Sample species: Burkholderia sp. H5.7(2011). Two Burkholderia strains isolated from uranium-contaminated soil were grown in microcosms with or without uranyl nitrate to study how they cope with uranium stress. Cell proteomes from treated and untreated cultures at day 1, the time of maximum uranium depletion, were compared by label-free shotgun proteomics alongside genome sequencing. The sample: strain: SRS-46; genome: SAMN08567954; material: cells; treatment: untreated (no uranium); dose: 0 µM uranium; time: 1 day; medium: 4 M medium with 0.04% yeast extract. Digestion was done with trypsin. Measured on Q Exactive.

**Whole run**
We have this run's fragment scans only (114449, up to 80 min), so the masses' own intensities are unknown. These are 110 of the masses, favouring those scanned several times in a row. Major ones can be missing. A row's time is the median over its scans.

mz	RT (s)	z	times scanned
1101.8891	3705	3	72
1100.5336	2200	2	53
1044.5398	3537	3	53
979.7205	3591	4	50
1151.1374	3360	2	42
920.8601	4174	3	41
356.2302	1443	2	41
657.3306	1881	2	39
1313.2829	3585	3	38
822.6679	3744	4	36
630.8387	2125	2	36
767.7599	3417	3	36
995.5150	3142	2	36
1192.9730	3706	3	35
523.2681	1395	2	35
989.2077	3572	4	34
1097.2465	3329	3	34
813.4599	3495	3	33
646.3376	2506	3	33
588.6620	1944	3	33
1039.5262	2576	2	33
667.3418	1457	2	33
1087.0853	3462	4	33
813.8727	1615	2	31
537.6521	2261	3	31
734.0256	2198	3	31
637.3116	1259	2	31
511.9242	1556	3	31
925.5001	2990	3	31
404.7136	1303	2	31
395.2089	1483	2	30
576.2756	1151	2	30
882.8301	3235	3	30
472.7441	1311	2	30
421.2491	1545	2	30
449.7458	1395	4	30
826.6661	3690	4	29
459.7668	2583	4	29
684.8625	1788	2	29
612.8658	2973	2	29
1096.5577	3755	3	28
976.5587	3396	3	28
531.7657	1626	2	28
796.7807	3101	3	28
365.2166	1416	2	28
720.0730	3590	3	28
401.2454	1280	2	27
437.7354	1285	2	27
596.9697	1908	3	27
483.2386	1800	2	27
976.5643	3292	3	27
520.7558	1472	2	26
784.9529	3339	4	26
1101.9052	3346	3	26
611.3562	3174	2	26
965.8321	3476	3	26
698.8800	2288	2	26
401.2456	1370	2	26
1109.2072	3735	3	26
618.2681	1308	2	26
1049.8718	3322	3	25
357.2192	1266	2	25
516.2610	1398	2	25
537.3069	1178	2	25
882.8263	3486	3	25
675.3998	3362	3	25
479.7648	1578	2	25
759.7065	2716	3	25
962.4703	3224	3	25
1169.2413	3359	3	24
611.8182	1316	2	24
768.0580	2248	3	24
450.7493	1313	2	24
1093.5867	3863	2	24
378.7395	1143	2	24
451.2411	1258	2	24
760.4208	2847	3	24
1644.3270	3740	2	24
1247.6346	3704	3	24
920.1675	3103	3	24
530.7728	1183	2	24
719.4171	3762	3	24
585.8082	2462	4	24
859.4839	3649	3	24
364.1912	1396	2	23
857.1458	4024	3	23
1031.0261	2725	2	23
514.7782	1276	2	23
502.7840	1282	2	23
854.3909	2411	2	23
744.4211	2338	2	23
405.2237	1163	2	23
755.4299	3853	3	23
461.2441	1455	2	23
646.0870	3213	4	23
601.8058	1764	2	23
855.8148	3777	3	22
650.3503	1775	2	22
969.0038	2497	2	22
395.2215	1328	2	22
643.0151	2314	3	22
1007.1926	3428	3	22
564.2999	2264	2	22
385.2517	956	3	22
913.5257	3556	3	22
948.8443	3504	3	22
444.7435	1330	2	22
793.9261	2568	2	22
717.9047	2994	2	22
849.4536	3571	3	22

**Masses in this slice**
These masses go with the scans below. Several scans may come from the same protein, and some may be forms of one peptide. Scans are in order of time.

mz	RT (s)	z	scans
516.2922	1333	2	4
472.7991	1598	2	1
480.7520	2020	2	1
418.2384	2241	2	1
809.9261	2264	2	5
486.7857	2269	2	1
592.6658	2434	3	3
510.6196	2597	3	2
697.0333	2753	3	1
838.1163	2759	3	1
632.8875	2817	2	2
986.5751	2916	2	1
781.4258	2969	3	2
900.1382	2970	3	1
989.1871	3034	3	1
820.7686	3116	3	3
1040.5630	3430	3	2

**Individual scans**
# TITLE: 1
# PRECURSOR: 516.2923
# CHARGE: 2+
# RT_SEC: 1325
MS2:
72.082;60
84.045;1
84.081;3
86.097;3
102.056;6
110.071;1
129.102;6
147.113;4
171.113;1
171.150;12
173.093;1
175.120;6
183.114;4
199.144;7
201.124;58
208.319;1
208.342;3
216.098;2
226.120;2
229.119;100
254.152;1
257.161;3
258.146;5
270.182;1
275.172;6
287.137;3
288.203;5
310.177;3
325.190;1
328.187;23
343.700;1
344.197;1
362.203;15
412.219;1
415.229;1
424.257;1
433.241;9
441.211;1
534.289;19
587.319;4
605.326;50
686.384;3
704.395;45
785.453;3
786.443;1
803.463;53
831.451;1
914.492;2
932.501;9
Peak annotations: 175.120 [y1], 288.203 [y2], 704.395 [y6], 803.463 [y7], 229.119 [b2], 328.187 [b3], 686.384 [y6-H2O], 343.700 [y6-H2O++], 785.453 [y7-H2O], 786.443 [y7-NH3], 310.177 [b3-H2O], 201.124 [a2], 72.082 [imm. V], 84.045 [imm. E-H2O], 86.097 [imm. L/I], 102.056 [imm. E]
Ranking:
1. DLVLSSEIR, fairly high, 90%
From: Type VI secretion protein (WJ68_05395, A0ABD4E5V9, Burkholderia ubonensis)

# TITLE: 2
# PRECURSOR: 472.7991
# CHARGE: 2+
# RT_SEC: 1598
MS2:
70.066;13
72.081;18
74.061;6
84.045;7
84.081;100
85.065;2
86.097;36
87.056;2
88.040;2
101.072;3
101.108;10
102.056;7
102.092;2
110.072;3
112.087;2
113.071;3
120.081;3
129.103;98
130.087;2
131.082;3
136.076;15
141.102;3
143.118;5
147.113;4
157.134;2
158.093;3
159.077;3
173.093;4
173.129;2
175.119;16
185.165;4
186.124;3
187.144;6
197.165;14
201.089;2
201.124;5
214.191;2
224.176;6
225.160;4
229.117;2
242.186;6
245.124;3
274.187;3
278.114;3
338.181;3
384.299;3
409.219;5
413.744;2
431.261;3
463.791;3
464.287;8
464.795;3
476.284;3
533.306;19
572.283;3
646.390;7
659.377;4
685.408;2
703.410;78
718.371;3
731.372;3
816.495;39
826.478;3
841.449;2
Peak annotations: 175.119 [y1], 476.284 [y4], 533.306 [y5], 646.390 [y6], 703.410 [y7], 816.495 [y8], 242.186 [b2], 158.093 [y1-NH3], 245.124 [y2-NH3], 224.176 [b2-H2O], 225.160 [b2-NH3], 101.108 [a1], 214.191 [a2], 463.791 [parent-H2O++], 464.287 [parent-NH3++], 74.061 [imm. T], 84.081 [imm. K-NH3], 86.097 [imm. L/I], 112.087 [imm. R-NH3]
Ranking:
1. KLGLGTISR, high, 99%
From: Lytic transglycosylase (CO711_07575, A0AAP4RNX8, Burkholderia cepacia)

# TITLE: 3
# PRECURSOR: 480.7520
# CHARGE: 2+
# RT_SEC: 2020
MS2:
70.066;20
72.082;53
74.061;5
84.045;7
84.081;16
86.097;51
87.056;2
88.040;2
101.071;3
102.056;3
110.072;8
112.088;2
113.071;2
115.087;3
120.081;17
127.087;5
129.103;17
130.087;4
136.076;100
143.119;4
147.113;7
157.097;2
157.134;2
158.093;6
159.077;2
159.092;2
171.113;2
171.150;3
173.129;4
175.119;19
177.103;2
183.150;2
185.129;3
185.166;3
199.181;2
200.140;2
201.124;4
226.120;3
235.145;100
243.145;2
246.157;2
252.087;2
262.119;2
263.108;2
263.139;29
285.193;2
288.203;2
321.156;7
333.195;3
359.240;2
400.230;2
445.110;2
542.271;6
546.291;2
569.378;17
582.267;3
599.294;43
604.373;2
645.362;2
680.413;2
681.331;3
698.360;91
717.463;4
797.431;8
Peak annotations: 175.119 [y1], 542.271 [y4], 599.294 [y5], 698.360 [y6], 797.431 [y7], 263.139 [b2], 158.093 [y1-NH3], 321.156 [y2-NH3], 582.267 [y5-NH3], 681.331 [y6-NH3], 235.145 [a2], 129.103 [int. VG-CO], 157.097 [int. VG], 262.119 [int. GGF], 72.082 [imm. V], 112.088 [imm. R-NH3], 120.081 [imm. F], 136.076 [imm. Y]
Ranking:
1. YVVGGFYR, high, 99%
From: Glutamate--cysteine ligase (VL15_17250, A0A0J5WNH3, Burkholderia cepacia)

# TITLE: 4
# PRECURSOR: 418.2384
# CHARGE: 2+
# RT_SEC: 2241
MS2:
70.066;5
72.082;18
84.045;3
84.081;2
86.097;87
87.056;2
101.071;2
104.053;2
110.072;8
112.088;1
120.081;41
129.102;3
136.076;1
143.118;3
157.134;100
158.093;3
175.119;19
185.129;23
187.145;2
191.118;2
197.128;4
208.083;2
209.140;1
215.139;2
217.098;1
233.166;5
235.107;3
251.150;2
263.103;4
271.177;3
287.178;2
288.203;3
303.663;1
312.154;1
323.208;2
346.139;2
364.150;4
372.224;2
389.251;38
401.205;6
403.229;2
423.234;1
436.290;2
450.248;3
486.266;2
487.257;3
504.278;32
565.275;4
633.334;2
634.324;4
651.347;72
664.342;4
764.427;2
Peak annotations: 175.119 [y1], 288.203 [y2], 389.251 [y3], 504.278 [y4], 651.347 [y5], 764.427 [y6], 185.129 [b2], 158.093 [y1-NH3], 271.177 [y2-NH3], 372.224 [y3-NH3], 486.266 [y4-H2O], 633.334 [y5-H2O], 634.324 [y5-NH3], 157.134 [a2], 187.145 [int. TL-CO], 197.128 [int. TL-H2O], 215.139 [int. TL], 235.107 [int. FD-CO], 263.103 [int. FD], 346.139 [int. FDT-H2O], 364.150 [int. FDT], 86.097 [imm. L/I], 112.088 [imm. R-NH3], 120.081 [imm. F]
Ranking:
1. ALFDTLR, high, 99%
From: Pyridoxal phosphate homeostasis protein (DPR02_30040, A0AAQ0JGT5, Burkholderia cepacia)

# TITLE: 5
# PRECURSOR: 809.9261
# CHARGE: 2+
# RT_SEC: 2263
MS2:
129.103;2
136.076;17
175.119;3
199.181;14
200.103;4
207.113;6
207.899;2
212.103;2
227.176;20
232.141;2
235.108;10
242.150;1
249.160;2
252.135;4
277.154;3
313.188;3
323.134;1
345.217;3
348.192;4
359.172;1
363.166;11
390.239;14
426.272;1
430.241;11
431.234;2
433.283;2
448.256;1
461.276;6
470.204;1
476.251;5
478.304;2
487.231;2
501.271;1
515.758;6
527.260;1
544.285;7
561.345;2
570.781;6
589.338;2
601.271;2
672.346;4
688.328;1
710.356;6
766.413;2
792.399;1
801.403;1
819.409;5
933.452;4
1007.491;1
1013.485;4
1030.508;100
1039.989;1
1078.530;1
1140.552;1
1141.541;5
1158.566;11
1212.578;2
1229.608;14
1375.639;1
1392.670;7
Peak annotations: 175.119 [y1], 232.141 [y2], 430.241 [y4], 544.285 [y5], 672.346 [y6], 819.409 [y7], 933.452 [y8], 1030.508 [y9], 515.758 [y9++], 1158.566 [y10], 1229.608 [y11], 1392.670 [y12], 227.176 [b2], 390.239 [b3], 461.276 [b4], 589.338 [b5], 527.260 [y5-NH3], 1013.485 [y9-NH3], 1140.552 [y10-H2O], 1141.541 [y10-NH3], 570.781 [y10-H2O++], 1212.578 [y11-NH3], 1375.639 [y12-NH3], 688.328 [y12-NH3++], 199.181 [a2], 433.283 [a4], 801.403 [parent-NH3++], 200.103 [int. AQ], 207.113 [int. YA-CO], 212.103 [int. PN], 235.108 [int. YA], 249.160 [int. LY-CO], 277.154 [int. LY], 348.192 [int. LYA], 359.172 [int. PNF], 363.166 [int. YAQ], 476.251 [int. LYAQ], 487.231 [int. QPNF], 601.271 [int. PNFQN], 136.076 [imm. Y]
Ranking:
1. LLYAQPNFQNPTGR, high, 99%
From: Aminotransferase class I and II family protein (DM43_5163, A0AA88Z7Y2, Burkholderia cepacia)

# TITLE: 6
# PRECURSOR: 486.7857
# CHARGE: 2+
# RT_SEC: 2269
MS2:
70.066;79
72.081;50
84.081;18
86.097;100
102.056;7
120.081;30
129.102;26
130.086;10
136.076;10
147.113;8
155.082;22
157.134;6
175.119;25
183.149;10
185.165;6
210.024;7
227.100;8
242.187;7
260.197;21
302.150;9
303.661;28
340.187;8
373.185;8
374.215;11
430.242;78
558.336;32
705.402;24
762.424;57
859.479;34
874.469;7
Peak annotations: 175.119 [y1], 374.215 [y3], 558.336 [y5], 705.402 [y6], 762.424 [y7], 859.479 [y8], 430.242 [y8++], 183.149 [a2], 155.082 [int. PG], 302.150 [int. PGF], 373.185 [int. PGFA], 70.066 [imm. P], 86.097 [imm. L/I], 120.081 [imm. F]
Ranking:
1. IPGFALAQR, high, 99%
From: Lytic transglycosylase (CO711_07575, A0AAP4RNX8, Burkholderia cepacia)

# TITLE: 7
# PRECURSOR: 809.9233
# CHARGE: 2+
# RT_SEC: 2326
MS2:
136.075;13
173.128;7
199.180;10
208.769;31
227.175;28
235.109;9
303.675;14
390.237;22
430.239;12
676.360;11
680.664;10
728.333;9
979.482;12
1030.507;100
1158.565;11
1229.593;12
The same precursor as scan 5. The peaks in common include that scan's b2, b3, y4, y9, y10 and y11.
Peak annotations: 430.239 [y4], 1030.507 [y9], 1158.565 [y10], 1229.593 [y11], 227.175 [b2], 390.237 [b3], 199.180 [a2], 235.109 [int. YA], 136.075 [imm. Y]
Ranking:
1. LLYAQPNFQNPTGR, fairly high, 90%
From: Aminotransferase class I and II family protein (DM43_5163, A0AA88Z7Y2, Burkholderia cepacia)

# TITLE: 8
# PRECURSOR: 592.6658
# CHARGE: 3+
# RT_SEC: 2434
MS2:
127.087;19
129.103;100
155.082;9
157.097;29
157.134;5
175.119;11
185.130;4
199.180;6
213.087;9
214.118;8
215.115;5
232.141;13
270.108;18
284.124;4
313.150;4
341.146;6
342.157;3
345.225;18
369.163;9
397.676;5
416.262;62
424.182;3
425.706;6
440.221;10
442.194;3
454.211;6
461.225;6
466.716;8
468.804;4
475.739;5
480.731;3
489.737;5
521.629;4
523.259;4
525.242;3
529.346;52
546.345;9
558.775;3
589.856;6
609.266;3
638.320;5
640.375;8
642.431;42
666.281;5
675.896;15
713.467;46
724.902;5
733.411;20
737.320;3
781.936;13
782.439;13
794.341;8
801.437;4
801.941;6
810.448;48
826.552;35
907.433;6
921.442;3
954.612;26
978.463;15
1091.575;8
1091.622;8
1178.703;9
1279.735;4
Peak annotations: 175.119 [y1], 232.141 [y2], 345.225 [y3], 416.262 [y4], 529.346 [y5], 642.431 [y6], 713.467 [y7], 826.552 [y8], 954.612 [y9], 1178.703 [y11], 589.856 [y11++], 640.375 [y12++], 675.896 [y13++], 733.411 [y14++], 781.936 [y15++], 521.629 [y15+++], 810.448 [y16++], 157.097 [b2], 214.118 [b3], 801.437 [b17++], 215.115 [y2-NH3], 724.902 [y14-NH3++], 801.941 [y16-NH3++], 466.716 [b10-H2O++], 523.259 [b11-H2O++], 558.775 [b12-H2O++], 129.103 [a2], 127.087 [int. GP-CO], 155.082 [int. GP], 157.134 [int. LA-CO], 185.130 [int. LA], 213.087 [int. PD], 270.108 [int. GPD], 284.124 [int. PDA], 341.146 [int. GPDA], 609.266 [int. PDATSH], 782.439 [y15++ isotope]
Ranking:
1. GVGPDATSHQLALIALGR, high, 99%
From: Lytic transglycosylase (CO711_07575, A0AAP4RNX8, Burkholderia cepacia)

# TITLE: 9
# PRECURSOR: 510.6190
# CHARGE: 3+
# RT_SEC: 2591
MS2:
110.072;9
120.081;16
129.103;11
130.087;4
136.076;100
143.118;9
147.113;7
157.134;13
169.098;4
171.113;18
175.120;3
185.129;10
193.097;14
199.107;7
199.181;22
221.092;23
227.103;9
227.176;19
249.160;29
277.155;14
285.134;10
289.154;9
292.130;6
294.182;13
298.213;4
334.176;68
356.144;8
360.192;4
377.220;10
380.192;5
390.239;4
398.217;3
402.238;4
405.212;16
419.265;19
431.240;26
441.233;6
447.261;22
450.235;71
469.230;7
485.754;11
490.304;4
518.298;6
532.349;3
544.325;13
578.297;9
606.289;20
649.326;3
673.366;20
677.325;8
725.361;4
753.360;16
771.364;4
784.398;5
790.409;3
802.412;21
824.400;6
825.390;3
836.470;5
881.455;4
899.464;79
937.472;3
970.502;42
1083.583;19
Peak annotations: 147.113 [y1], 294.182 [y2], 431.240 [y3], 544.325 [y4], 673.366 [y5], 802.412 [y6], 899.464 [y7], 450.235 [y7++], 970.502 [y8], 485.754 [y8++], 1083.583 [y9], 171.113 [b2], 334.176 [b3], 447.261 [b4], 129.103 [y1-H2O], 130.087 [y1-NH3], 277.155 [y2-NH3], 784.398 [y6-H2O], 881.455 [y7-H2O], 441.233 [y7-H2O++], 143.118 [a2], 419.265 [a4], 157.134 [int. IA-CO], 169.098 [int. AP], 185.129 [int. IA], 193.097 [int. GY-CO], 199.107 [int. PE-CO], 199.181 [int. II-CO], 221.092 [int. GY], 227.103 [int. PE], 227.176 [int. II], 285.134 [int. HF], 298.213 [int. IIA], 356.144 [int. PEE], 380.192 [int. ELH], 390.239 [int. YII], 398.217 [int. LHF], 469.230 [int. PEEL], 606.289 [int. PEELH], 753.360 [int. PEELHF], 110.072 [imm. H], 120.081 [imm. F], 136.076 [imm. Y]
Ranking:
1. IGYIIAPEELHFK, high, 99%
From: Aminotransferase class I and II family protein (DM43_5163, A0AA88Z7Y2, Burkholderia cepacia)

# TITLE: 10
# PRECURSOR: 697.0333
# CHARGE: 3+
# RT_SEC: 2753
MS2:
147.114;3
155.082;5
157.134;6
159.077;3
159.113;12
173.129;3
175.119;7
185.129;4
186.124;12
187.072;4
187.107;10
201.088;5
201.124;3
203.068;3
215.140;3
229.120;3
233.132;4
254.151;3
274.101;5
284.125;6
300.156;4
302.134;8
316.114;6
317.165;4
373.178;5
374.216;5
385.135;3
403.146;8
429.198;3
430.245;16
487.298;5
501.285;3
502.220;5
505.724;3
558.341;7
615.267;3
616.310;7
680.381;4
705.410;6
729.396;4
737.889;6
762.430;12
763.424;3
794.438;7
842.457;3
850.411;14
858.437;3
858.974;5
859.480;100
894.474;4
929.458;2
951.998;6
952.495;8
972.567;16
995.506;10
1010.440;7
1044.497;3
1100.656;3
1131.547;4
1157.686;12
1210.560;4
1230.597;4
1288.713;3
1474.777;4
Against scan 6, this peptide measures about 1116.52 Da heavier. The peaks in common include that scan's y1, y3, y5, y6, y7, y8 and y8++.
Peak annotations: 175.119 [y1], 374.216 [y3], 487.298 [y4], 558.341 [y5], 705.410 [y6], 762.430 [y7], 859.480 [y8], 430.245 [y8++], 972.567 [y9], 1100.656 [y10], 1157.686 [y11], 1288.713 [y12], 680.381 [y13++], 1474.777 [y14], 737.889 [y14++], 794.438 [y15++], 858.974 [y16++], 894.474 [y17++], 951.998 [y18++], 995.506 [y19++], 187.107 [b2], 302.134 [b3], 373.178 [b4], 502.220 [b5], 1230.597 [b12], 858.437 [b17++], 842.457 [y8-NH3], 729.396 [y14-NH3++], 284.125 [b3-H2O], 159.113 [a2], 155.082 [int. PG], 157.134 [int. AL-CO], 159.077 [int. DA-CO], 185.129 [int. AL], 186.124 [int. GK], 187.072 [int. DA], 201.088 [int. AE], 201.124 [int. ID-CO], 203.068 [int. SD], 229.120 [int. ID], 300.156 [int. IDA], 316.114 [int. DAE], 317.165 [int. MGK], 403.146 [int. SDAE], 429.198 [int. DAEI], 952.495 [y18++ isotope]
Ranking:
1. VSDAEIDAMGKIPGFALAQR, high, 99%
From: Lytic transglycosylase (CO711_07575, A0AAP4RNX8, Burkholderia cepacia)

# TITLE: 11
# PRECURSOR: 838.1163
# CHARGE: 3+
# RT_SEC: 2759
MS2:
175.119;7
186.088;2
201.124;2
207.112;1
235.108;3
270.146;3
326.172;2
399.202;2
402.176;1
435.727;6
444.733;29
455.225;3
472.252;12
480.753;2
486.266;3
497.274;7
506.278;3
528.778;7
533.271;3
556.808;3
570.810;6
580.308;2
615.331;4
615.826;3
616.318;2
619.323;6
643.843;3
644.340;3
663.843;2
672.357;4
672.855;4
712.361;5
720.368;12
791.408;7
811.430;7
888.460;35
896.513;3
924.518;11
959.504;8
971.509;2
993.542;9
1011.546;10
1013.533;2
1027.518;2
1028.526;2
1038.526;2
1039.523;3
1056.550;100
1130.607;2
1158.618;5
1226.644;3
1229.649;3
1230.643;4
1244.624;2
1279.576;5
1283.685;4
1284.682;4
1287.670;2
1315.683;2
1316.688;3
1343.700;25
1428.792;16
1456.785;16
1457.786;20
Peak annotations: 175.119 [y1], 472.252 [y4], 619.323 [y5], 720.368 [y6], 791.408 [y7], 888.460 [y8], 444.733 [y8++], 959.504 [y9], 1056.550 [y10], 528.778 [y10++], 1226.644 [y12], 1283.685 [y13], 201.124 [b2], 486.266 [b4], 712.361 [b6], 811.430 [b7], 924.518 [b8], 1011.546 [b9], 506.278 [b9++], 1158.618 [b10], 1229.649 [b11], 615.331 [b11++], 643.843 [b12++], 1343.700 [b13], 672.357 [b13++], 1456.785 [b14], 455.225 [y4-NH3], 435.727 [y8-H2O++], 1039.523 [y10-NH3], 993.542 [b9-H2O], 497.274 [b9-H2O++], 570.810 [b10-H2O++], 663.843 [b13-NH3++], 1428.792 [a14], 186.088 [int. AGG], 207.112 [int. SF-CO], 235.108 [int. SF], 270.146 [int. PAT], 326.172 [int. PEV], 644.340 [b12++ isotope], 672.855 [b13++ isotope], 1284.682 [y13 isotope], 1457.786 [b14 isotope]
Ranking:
1. VTERPEVISFAGGLPAPATFPAER, high, 99%
From: Aminotransferase class I and II family protein (DM43_5163, A0AA88Z7Y2, Burkholderia cepacia)

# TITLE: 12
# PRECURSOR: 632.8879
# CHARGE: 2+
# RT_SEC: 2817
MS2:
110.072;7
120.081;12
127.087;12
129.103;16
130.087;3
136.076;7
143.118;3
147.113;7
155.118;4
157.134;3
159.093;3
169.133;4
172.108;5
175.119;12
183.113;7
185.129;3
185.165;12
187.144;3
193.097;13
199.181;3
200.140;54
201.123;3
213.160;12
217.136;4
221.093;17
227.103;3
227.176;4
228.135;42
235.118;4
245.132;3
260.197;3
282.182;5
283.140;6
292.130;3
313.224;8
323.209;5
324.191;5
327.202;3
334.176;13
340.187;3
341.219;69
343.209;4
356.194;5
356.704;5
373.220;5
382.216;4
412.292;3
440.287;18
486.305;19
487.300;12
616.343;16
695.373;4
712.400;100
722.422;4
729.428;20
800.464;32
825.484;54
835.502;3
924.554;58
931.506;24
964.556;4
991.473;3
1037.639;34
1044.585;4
Peak annotations: 175.119 [y1], 373.220 [y3], 486.305 [y4], 712.400 [y6], 356.704 [y6++], 825.484 [y7], 924.554 [y8], 1037.639 [y9], 228.135 [b2], 341.219 [b3], 440.287 [b4], 356.194 [y3-NH3], 695.373 [y6-NH3], 323.209 [b3-H2O], 324.191 [b3-NH3], 200.140 [a2], 313.224 [a3], 412.292 [a4], 185.165 [int. LV-CO], 199.181 [int. LL-CO], 213.160 [int. LV], 227.103 [int. PE], 227.176 [int. LL], 340.187 [int. IPE]
Ranking:
1. NLLVIPELPTR, high, 99%
From: Glutamate--cysteine ligase (VL15_17250, A0A0J5WNH3, Burkholderia cepacia)

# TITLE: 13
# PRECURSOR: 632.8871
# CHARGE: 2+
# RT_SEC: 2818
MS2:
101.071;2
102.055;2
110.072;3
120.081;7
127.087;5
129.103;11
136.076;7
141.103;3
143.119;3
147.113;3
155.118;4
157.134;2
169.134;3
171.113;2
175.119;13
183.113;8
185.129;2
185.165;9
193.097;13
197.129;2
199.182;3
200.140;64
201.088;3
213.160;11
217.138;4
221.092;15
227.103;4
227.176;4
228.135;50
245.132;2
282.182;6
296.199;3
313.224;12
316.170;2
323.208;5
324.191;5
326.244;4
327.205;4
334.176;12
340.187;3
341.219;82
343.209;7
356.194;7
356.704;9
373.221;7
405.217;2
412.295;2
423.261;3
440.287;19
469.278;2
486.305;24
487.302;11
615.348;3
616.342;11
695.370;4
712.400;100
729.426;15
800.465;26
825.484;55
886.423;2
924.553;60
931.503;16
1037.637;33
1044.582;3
Same precursor as scan 12 and at about the same time. The peaks in common include scan 12's y1, y3, y4, y6, y6++, y7, y8 and y9.
Peak annotations: 175.119 [y1], 373.221 [y3], 486.305 [y4], 615.348 [y5], 712.400 [y6], 356.704 [y6++], 825.484 [y7], 924.553 [y8], 1037.637 [y9], 228.135 [b2], 341.219 [b3], 440.287 [b4], 356.194 [y3-NH3], 469.278 [y4-NH3], 695.370 [y6-NH3], 323.208 [b3-H2O], 324.191 [b3-NH3], 423.261 [b4-NH3], 200.140 [a2], 313.224 [a3], 412.295 [a4], 185.165 [int. LV-CO], 199.182 [int. LL-CO], 213.160 [int. LV], 227.103 [int. PE], 227.176 [int. LL], 326.244 [int. LLV], 340.187 [int. IPE], 102.055 [imm. E]
Ranking:
1. NLLVIPELPTR, high, 99%
From: Glutamate--cysteine ligase (VL15_17250, A0A0J5WNH3, Burkholderia cepacia)

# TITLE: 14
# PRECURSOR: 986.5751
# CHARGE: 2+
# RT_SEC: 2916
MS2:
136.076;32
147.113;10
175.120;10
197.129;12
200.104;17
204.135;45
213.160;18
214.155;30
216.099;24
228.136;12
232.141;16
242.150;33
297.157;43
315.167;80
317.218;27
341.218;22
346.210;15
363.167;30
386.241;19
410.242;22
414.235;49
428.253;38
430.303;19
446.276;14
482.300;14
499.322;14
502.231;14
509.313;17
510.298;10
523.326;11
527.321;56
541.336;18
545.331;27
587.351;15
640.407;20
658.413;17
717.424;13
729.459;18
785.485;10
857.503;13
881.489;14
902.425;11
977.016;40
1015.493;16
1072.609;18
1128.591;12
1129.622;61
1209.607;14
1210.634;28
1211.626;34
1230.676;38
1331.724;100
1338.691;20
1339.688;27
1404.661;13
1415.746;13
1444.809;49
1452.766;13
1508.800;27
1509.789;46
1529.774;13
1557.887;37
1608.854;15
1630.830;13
Peak annotations: 147.113 [y1], 204.135 [y2], 317.218 [y3], 430.303 [y4], 545.331 [y5], 658.413 [y6], 729.459 [y7], 857.503 [y8], 1072.609 [y10], 1129.622 [y11], 1230.676 [y12], 1331.724 [y13], 1444.809 [y14], 1557.887 [y15], 315.167 [b3], 414.235 [b4], 527.321 [b5], 640.407 [b6], 297.157 [b3-H2O], 509.313 [b5-H2O], 510.298 [b5-NH3], 386.241 [a4], 499.322 [a5], 200.104 [int. QA], 213.160 [int. VL], 216.099 [int. SQ], 228.136 [int. QV], 341.218 [int. QVL], 428.253 [int. SQVL]
Ranking:
1. VSQVLITTGSQQALDLLGK at M+1, fairly high, 90%
From: Aminotransferase class I and II family protein (DM43_5163, A0AA88Z7Y2, Burkholderia cepacia)

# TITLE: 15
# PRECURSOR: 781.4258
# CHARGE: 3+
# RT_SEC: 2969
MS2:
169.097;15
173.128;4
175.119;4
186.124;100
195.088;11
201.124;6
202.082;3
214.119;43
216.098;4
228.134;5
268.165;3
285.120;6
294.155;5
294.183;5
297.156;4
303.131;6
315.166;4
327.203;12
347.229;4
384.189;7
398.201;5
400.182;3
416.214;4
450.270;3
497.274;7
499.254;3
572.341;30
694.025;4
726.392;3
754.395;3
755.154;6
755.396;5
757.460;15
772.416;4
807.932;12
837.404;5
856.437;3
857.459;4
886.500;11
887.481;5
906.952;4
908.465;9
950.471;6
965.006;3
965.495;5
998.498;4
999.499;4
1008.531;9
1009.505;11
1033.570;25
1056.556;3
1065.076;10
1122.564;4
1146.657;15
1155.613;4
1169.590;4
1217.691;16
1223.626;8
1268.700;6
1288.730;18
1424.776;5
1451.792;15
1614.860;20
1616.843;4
Peak annotations: 347.229 [y3], 572.341 [y5], 757.460 [y7], 886.500 [y8], 1033.570 [y9], 1146.657 [y10], 1217.691 [y11], 1288.730 [y12], 1451.792 [y13], 726.392 [y13++], 1614.860 [y14], 807.932 [y14++], 857.459 [y15++], 965.006 [y17++], 1008.531 [y18++], 1065.076 [y19++], 214.119 [b2], 327.203 [b3], 998.498 [b18++], 1056.556 [y19-NH3++], 186.124 [a2], 173.128 [int. LS-CO], 201.124 [int. LS], 202.082 [int. SN], 216.098 [int. NT], 285.120 [int. SNT-H2O], 297.156 [int. LSN-H2O], 303.131 [int. SNT], 315.166 [int. LSN], 416.214 [int. LSNT]
Ranking:
1. NVLSNTVYYAALFEGKPQSLK, high, 99%
From: Lytic transglycosylase (CO711_07575, A0AAP4RNX8, Burkholderia cepacia)

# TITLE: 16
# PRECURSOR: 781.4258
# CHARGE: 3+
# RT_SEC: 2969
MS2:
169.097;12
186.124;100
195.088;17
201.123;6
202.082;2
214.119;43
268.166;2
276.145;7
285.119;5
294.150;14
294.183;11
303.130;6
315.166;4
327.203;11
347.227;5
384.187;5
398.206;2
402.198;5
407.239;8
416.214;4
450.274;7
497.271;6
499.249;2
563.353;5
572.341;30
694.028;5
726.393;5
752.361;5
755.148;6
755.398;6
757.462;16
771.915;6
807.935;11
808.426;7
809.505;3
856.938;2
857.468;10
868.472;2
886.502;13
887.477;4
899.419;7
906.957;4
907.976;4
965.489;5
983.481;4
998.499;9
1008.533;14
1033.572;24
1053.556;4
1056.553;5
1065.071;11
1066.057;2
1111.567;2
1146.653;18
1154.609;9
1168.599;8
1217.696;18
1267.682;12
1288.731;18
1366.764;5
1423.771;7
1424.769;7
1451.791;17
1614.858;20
The same precursor as scan 15 and at about the same time. Recurring here: scan 15's y12, y13, y13++, y14, y14++, y15++, y18++ and y19++.
Peak annotations: 347.227 [y3], 572.341 [y5], 757.462 [y7], 886.502 [y8], 1033.572 [y9], 1146.653 [y10], 1217.696 [y11], 1288.731 [y12], 1451.791 [y13], 726.393 [y13++], 1614.858 [y14], 807.935 [y14++], 857.468 [y15++], 907.976 [y16++], 1008.533 [y18++], 1065.071 [y19++], 214.119 [b2], 327.203 [b3], 1056.553 [y19-NH3++], 186.124 [a2], 201.123 [int. LS], 202.082 [int. SN], 285.119 [int. SNT-H2O], 303.130 [int. SNT], 315.166 [int. LSN], 402.198 [int. SNTV], 416.214 [int. LSNT]
Ranking:
1. NVLSNTVYYAALFEGKPQSLK, high, 99%
From: Lytic transglycosylase (CO711_07575, A0AAP4RNX8, Burkholderia cepacia)
Likely interfering peptide: HGVITEDFVLGVFK (2+, m/z 780.93): 195.088 [b2], 294.183 [y2], 407.239 [b4], 450.274 [y4], 563.353 [y5], 752.361 [b7], 998.499 [b9], 1154.609 [y10], 1168.599 [b11], 1366.764 [y12]

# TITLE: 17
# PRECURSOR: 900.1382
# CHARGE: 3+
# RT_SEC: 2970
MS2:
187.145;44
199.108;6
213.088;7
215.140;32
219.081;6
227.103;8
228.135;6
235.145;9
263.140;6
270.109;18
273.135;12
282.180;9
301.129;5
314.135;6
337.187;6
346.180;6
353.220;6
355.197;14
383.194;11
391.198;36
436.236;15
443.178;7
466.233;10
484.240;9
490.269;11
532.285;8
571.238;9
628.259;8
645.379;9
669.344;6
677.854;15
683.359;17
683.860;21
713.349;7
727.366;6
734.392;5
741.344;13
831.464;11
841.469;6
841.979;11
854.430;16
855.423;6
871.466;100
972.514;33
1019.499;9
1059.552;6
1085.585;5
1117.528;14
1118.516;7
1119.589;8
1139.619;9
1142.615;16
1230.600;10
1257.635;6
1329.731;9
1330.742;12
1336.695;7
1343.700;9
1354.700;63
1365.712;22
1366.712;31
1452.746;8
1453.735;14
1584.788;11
Peak annotations: 532.285 [y5], 645.379 [y6], 1257.635 [y12], 1354.700 [y13], 677.854 [y13++], 734.392 [y14++], 263.140 [b2], 391.198 [b3], 490.269 [b4], 1117.528 [b10], 1230.600 [b11], 1343.700 [b12], 1336.695 [y13-H2O], 669.344 [y13-NH3++], 235.145 [a2], 314.135 [int. PTD], 443.178 [int. PTDE], 571.238 [int. PTDEQ], 628.259 [int. PTDEQG]
Ranking:
1. YVQVPTDEQGLLPEGLTPDLTQGAR at M+1, fairly high, 90%
From: a variant or close relative of Aminotransferase class I and II family protein (DM43_5163, A0AA88Z7Y2, Burkholderia cepacia)

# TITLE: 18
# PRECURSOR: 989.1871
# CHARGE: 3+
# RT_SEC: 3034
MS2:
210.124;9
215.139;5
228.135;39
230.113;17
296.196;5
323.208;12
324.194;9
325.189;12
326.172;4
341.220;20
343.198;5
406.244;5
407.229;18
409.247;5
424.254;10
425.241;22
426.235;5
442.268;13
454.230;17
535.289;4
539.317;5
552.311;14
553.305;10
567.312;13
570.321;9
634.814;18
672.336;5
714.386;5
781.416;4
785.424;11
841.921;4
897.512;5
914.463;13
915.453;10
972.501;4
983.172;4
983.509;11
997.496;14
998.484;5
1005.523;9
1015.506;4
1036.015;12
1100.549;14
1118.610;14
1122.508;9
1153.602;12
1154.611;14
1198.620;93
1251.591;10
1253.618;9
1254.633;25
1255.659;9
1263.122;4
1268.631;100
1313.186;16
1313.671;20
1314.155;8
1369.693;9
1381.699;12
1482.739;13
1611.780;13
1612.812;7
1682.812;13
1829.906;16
Peak annotations: 409.247 [y3], 781.416 [y6], 1268.631 [y10], 634.814 [y10++], 1381.699 [y11], 1482.739 [y12], 1611.780 [y13], 1682.812 [y14], 841.921 [y14++], 1829.906 [y15], 915.453 [y15++], 1036.015 [y18++], 1100.549 [y19++], 1198.620 [y21++], 1313.186 [y23++], 1369.693 [y24++], 228.135 [b2], 341.220 [b3], 442.268 [b4], 570.321 [b5], 1251.591 [y10-NH3], 1253.618 [y22-H2O++], 210.124 [b2-H2O], 323.208 [b3-H2O], 324.194 [b3-NH3], 424.254 [b4-H2O], 425.241 [b4-NH3], 552.311 [b5-H2O], 553.305 [b5-NH3], 1005.523 [b10-H2O], 1118.610 [b11-H2O], 983.172 [parent-H2O+++], 983.509 [parent-NH3+++], 215.139 [int. LT], 230.113 [int. TQ], 326.172 [int. PVE], 343.198 [int. LTQ], 426.235 [int. TQPV], 454.230 [int. QPVE], 567.312 [int. PVEGAI]
Ranking:
1. QVLTQPVEGAIFAETIPFNETRDYVK, high, 99%
From: Lytic transglycosylase (CO711_07575, A0AAP4RNX8, Burkholderia cepacia)

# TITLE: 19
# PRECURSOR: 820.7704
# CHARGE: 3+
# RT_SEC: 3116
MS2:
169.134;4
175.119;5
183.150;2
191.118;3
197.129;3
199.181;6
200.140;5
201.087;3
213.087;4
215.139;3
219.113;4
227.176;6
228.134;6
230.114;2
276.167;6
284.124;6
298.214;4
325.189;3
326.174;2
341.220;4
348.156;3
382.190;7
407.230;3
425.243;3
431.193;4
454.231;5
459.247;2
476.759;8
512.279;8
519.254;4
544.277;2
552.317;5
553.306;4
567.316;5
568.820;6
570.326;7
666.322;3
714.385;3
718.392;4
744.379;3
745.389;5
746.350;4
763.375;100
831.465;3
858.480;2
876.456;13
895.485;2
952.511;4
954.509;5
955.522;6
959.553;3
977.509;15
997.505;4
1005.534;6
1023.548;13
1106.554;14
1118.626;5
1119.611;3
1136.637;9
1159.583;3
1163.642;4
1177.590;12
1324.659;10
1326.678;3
Compared with scan 18, this peptide measures about 505.25 Da lighter. Shared peaks include that scan's b2, b3 and b5. Shifted by that mass, divided by the ion's charge: that scan's y6 to 276.167 (y2 here), y10 to 763.375 (y6 here), y10++ to 382.190 (y6++ here), y11 to 876.456 (y7 here), y12 to 977.509 (y8 here).
Peak annotations: 175.119 [y1], 276.167 [y2], 519.254 [y4], 666.322 [y5], 763.375 [y6], 382.190 [y6++], 876.456 [y7], 977.509 [y8], 1106.554 [y9], 1177.590 [y10], 1324.659 [y11], 228.134 [b2], 341.220 [b3], 570.326 [b5], 895.485 [b8], 952.511 [b9], 1023.548 [b10], 1136.637 [b11], 746.350 [y6-NH3], 1159.583 [y10-H2O], 425.243 [b4-NH3], 552.317 [b5-H2O], 553.306 [b5-NH3], 1005.534 [b10-H2O], 1118.626 [b11-H2O], 1119.611 [b11-NH3], 200.140 [a2], 169.134 [int. PV-CO], 191.118 [int. FA-CO], 197.129 [int. PV], 201.087 [int. AE], 215.139 [int. LT], 219.113 [int. FA], 230.114 [int. TQ], 325.189 [int. QPV], 326.174 [int. PVE], 348.156 [int. FAE], 454.231 [int. QPVE], 567.316 [int. PVEGAI]
Ranking:
1. QVLTQPVEGAIFAETIPFNETR, high, 99%
From: Lytic transglycosylase (CO711_07575, A0AAP4RNX8, Burkholderia cepacia)

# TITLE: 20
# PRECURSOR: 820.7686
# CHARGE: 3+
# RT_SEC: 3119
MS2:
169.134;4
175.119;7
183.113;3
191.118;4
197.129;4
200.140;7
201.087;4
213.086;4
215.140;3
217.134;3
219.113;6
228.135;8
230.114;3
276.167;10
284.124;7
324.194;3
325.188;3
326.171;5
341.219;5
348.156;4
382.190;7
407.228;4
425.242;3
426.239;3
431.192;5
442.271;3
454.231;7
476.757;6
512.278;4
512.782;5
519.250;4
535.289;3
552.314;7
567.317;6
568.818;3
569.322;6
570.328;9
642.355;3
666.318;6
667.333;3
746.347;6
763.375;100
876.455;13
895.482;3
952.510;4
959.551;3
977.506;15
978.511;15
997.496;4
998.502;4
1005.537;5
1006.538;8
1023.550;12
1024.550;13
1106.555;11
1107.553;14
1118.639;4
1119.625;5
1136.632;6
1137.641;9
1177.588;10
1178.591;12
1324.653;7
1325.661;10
The same precursor as scan 19 and at about the same time. Shared peaks include scan 19's y5, y6, y6++, y7, y8, y9, y10 and y11.
Peak annotations: 175.119 [y1], 276.167 [y2], 519.250 [y4], 666.318 [y5], 763.375 [y6], 382.190 [y6++], 876.455 [y7], 977.506 [y8], 1106.555 [y9], 1177.588 [y10], 1324.653 [y11], 228.135 [b2], 341.219 [b3], 442.271 [b4], 570.328 [b5], 895.482 [b8], 952.510 [b9], 1023.550 [b10], 1136.632 [b11], 746.347 [y6-NH3], 324.194 [b3-NH3], 425.242 [b4-NH3], 552.314 [b5-H2O], 1005.537 [b10-H2O], 200.140 [a2], 169.134 [int. PV-CO], 191.118 [int. FA-CO], 197.129 [int. PV], 201.087 [int. AE], 215.140 [int. LT], 219.113 [int. FA], 230.114 [int. TQ], 325.188 [int. QPV], 326.171 [int. PVE], 348.156 [int. FAE], 454.231 [int. QPVE], 567.317 [int. PVEGAI], 978.511 [y8 isotope], 1024.550 [b10 isotope], 1107.553 [y9 isotope], 1178.591 [y10 isotope], 1325.661 [y11 isotope]
Ranking:
1. QVLTQPVEGAIFAETIPFNETR, high, 99%
From: Lytic transglycosylase (CO711_07575, A0AAP4RNX8, Burkholderia cepacia)

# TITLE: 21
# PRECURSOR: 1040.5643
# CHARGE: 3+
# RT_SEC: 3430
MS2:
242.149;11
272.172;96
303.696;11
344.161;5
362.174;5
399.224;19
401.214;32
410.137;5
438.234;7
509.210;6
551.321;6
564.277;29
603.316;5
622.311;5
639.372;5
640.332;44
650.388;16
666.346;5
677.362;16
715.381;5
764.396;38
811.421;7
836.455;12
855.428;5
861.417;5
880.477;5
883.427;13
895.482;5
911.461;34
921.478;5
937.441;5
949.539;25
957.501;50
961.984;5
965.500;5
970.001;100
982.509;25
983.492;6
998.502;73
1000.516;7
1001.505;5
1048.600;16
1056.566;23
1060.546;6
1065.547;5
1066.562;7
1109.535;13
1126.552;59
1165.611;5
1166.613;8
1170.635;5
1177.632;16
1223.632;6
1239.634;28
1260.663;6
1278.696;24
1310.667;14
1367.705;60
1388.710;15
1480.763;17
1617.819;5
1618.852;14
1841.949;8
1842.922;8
Peak annotations: 272.172 [y2], 401.214 [y3], 564.277 [y4], 677.362 [y5], 764.396 [y6], 911.461 [y7], 998.502 [y8], 1126.552 [y9], 1239.634 [y10], 1310.667 [y11], 1367.705 [y12], 1480.763 [y13], 1841.949 [y16], 921.478 [y16++], 399.224 [b4], 640.332 [b7], 836.455 [b9], 949.539 [b10], 1048.600 [b11], 1177.632 [b12], 1278.696 [b13], 1109.535 [y9-NH3], 622.311 [b7-H2O], 242.149 [int. LQ], 344.161 [int. PTY-H2O], 362.174 [int. PTY], 438.234 [int. PGSPV], 551.321 [int. PGSPVL], 603.316 [int. PTYLGA], 639.372 [int. PVLVET]
Ranking:
1. ALVDPGSPVLVETPTYLGALQSFSLYEPR, fairly high, 90%
From: a variant or close relative of Aminotransferase class I and II family protein (DM43_5163, A0AA88Z7Y2, Burkholderia cepacia)

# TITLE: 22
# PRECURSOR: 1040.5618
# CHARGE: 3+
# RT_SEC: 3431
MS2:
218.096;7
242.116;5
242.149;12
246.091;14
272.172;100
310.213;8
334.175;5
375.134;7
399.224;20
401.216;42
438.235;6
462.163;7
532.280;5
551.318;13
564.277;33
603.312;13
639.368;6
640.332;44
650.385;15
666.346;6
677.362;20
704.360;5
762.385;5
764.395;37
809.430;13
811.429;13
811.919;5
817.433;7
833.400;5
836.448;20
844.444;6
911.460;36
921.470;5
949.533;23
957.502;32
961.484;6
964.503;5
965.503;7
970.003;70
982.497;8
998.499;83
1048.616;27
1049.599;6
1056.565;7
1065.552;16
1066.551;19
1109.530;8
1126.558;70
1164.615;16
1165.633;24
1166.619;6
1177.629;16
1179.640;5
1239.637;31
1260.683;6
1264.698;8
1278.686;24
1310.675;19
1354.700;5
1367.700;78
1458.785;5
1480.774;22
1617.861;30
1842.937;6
The same precursor as scan 21 and at about the same time. The peaks in common include scan 21's y7, y8, y9, y10, y11, y12, y13 and y16++.
Peak annotations: 272.172 [y2], 401.216 [y3], 564.277 [y4], 677.362 [y5], 764.395 [y6], 911.460 [y7], 998.499 [y8], 1126.558 [y9], 1239.637 [y10], 1310.675 [y11], 1367.700 [y12], 1480.774 [y13], 921.470 [y16++], 399.224 [b4], 640.332 [b7], 836.448 [b9], 949.533 [b10], 1048.616 [b11], 1177.629 [b12], 1278.686 [b13], 1109.530 [y9-NH3], 1260.683 [b13-H2O], 1458.785 [b15-H2O], 242.149 [int. LQ], 310.213 [int. PVL], 334.175 [int. YLG], 438.235 [int. PGSPV], 532.280 [int. PTYLG], 551.318 [int. PGSPVL], 603.312 [int. PTYLGA], 639.368 [int. PVLVET]
Ranking:
1. ALVDPGSPVLVETPTYLGALQSFSLYEPR, fairly high, 90%
From: a variant or close relative of Aminotransferase class I and II family protein (DM43_5163, A0AA88Z7Y2, Burkholderia cepacia)

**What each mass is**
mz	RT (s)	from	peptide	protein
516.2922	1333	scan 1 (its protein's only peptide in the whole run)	DLVLSSEIR	Type VI secretion protein (A0ABD4E5V9) (rests on one peptide)
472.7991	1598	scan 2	KLGLGTISR	Lytic transglycosylase (A0AAP4RNX8)
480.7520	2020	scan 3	YVVGGFYR	Glutamate--cysteine ligase (A0A0J5WNH3)
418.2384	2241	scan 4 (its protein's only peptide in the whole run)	ALFDTLR	Pyridoxal phosphate homeostasis protein (A0AAQ0JGT5) (rests on one peptide)
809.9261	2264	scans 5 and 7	LLYAQPNFQNPTGR	Aminotransferase class I and II family protein (A0AA88Z7Y2)
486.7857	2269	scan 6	IPGFALAQR	Lytic transglycosylase (A0AAP4RNX8)
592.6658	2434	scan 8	GVGPDATSHQLALIALGR	Lytic transglycosylase (A0AAP4RNX8)
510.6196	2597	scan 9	IGYIIAPEELHFK	Aminotransferase class I and II family protein (A0AA88Z7Y2)
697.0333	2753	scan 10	VSDAEIDAMGKIPGFALAQR	Lytic transglycosylase (A0AAP4RNX8)
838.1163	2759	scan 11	VTERPEVISFAGGLPAPATFPAER	Aminotransferase class I and II family protein (A0AA88Z7Y2)
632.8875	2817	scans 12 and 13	NLLVIPELPTR	Glutamate--cysteine ligase (A0A0J5WNH3)
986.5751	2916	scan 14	VSQVLITTGSQQALDLLGK at M+1	Aminotransferase class I and II family protein (A0AA88Z7Y2)
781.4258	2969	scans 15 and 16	NVLSNTVYYAALFEGKPQSLK	Lytic transglycosylase (A0AAP4RNX8)
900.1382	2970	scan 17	YVQVPTDEQGLLPEGLTPDLTQGAR at M+1	a variant or close relative of Aminotransferase class I and II family protein (A0AA88Z7Y2)
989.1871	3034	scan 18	QVLTQPVEGAIFAETIPFNETRDYVK	Lytic transglycosylase (A0AAP4RNX8)
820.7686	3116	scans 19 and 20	QVLTQPVEGAIFAETIPFNETR	Lytic transglycosylase (A0AAP4RNX8)
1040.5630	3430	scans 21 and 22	ALVDPGSPVLVETPTYLGALQSFSLYEPR	a variant or close relative of Aminotransferase class I and II family protein (A0AA88Z7Y2)

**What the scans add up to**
- Scans 2, 6, 8, 10, 15, 16, 18, 19 and 20: 7 peptides of Lytic transglycosylase (CO711_07575, A0AAP4RNX8, Burkholderia cepacia). These scans cover residues 242-259, 404-423, 541-549 and 596-642 of its 650 residues.
- Scans 3, 12 and 13: 2 peptides of Glutamate--cysteine ligase (VL15_17250, A0A0J5WNH3, Burkholderia cepacia). These scans cover residues 95-105 and 351-358 of its 429 residues.
- Scans 5, 7, 9, 11, 14, 17, 21 and 22: 6 peptides of Aminotransferase class I and II family protein (DM43_5163, A0AA88Z7Y2, Burkholderia cepacia) or of its close relatives.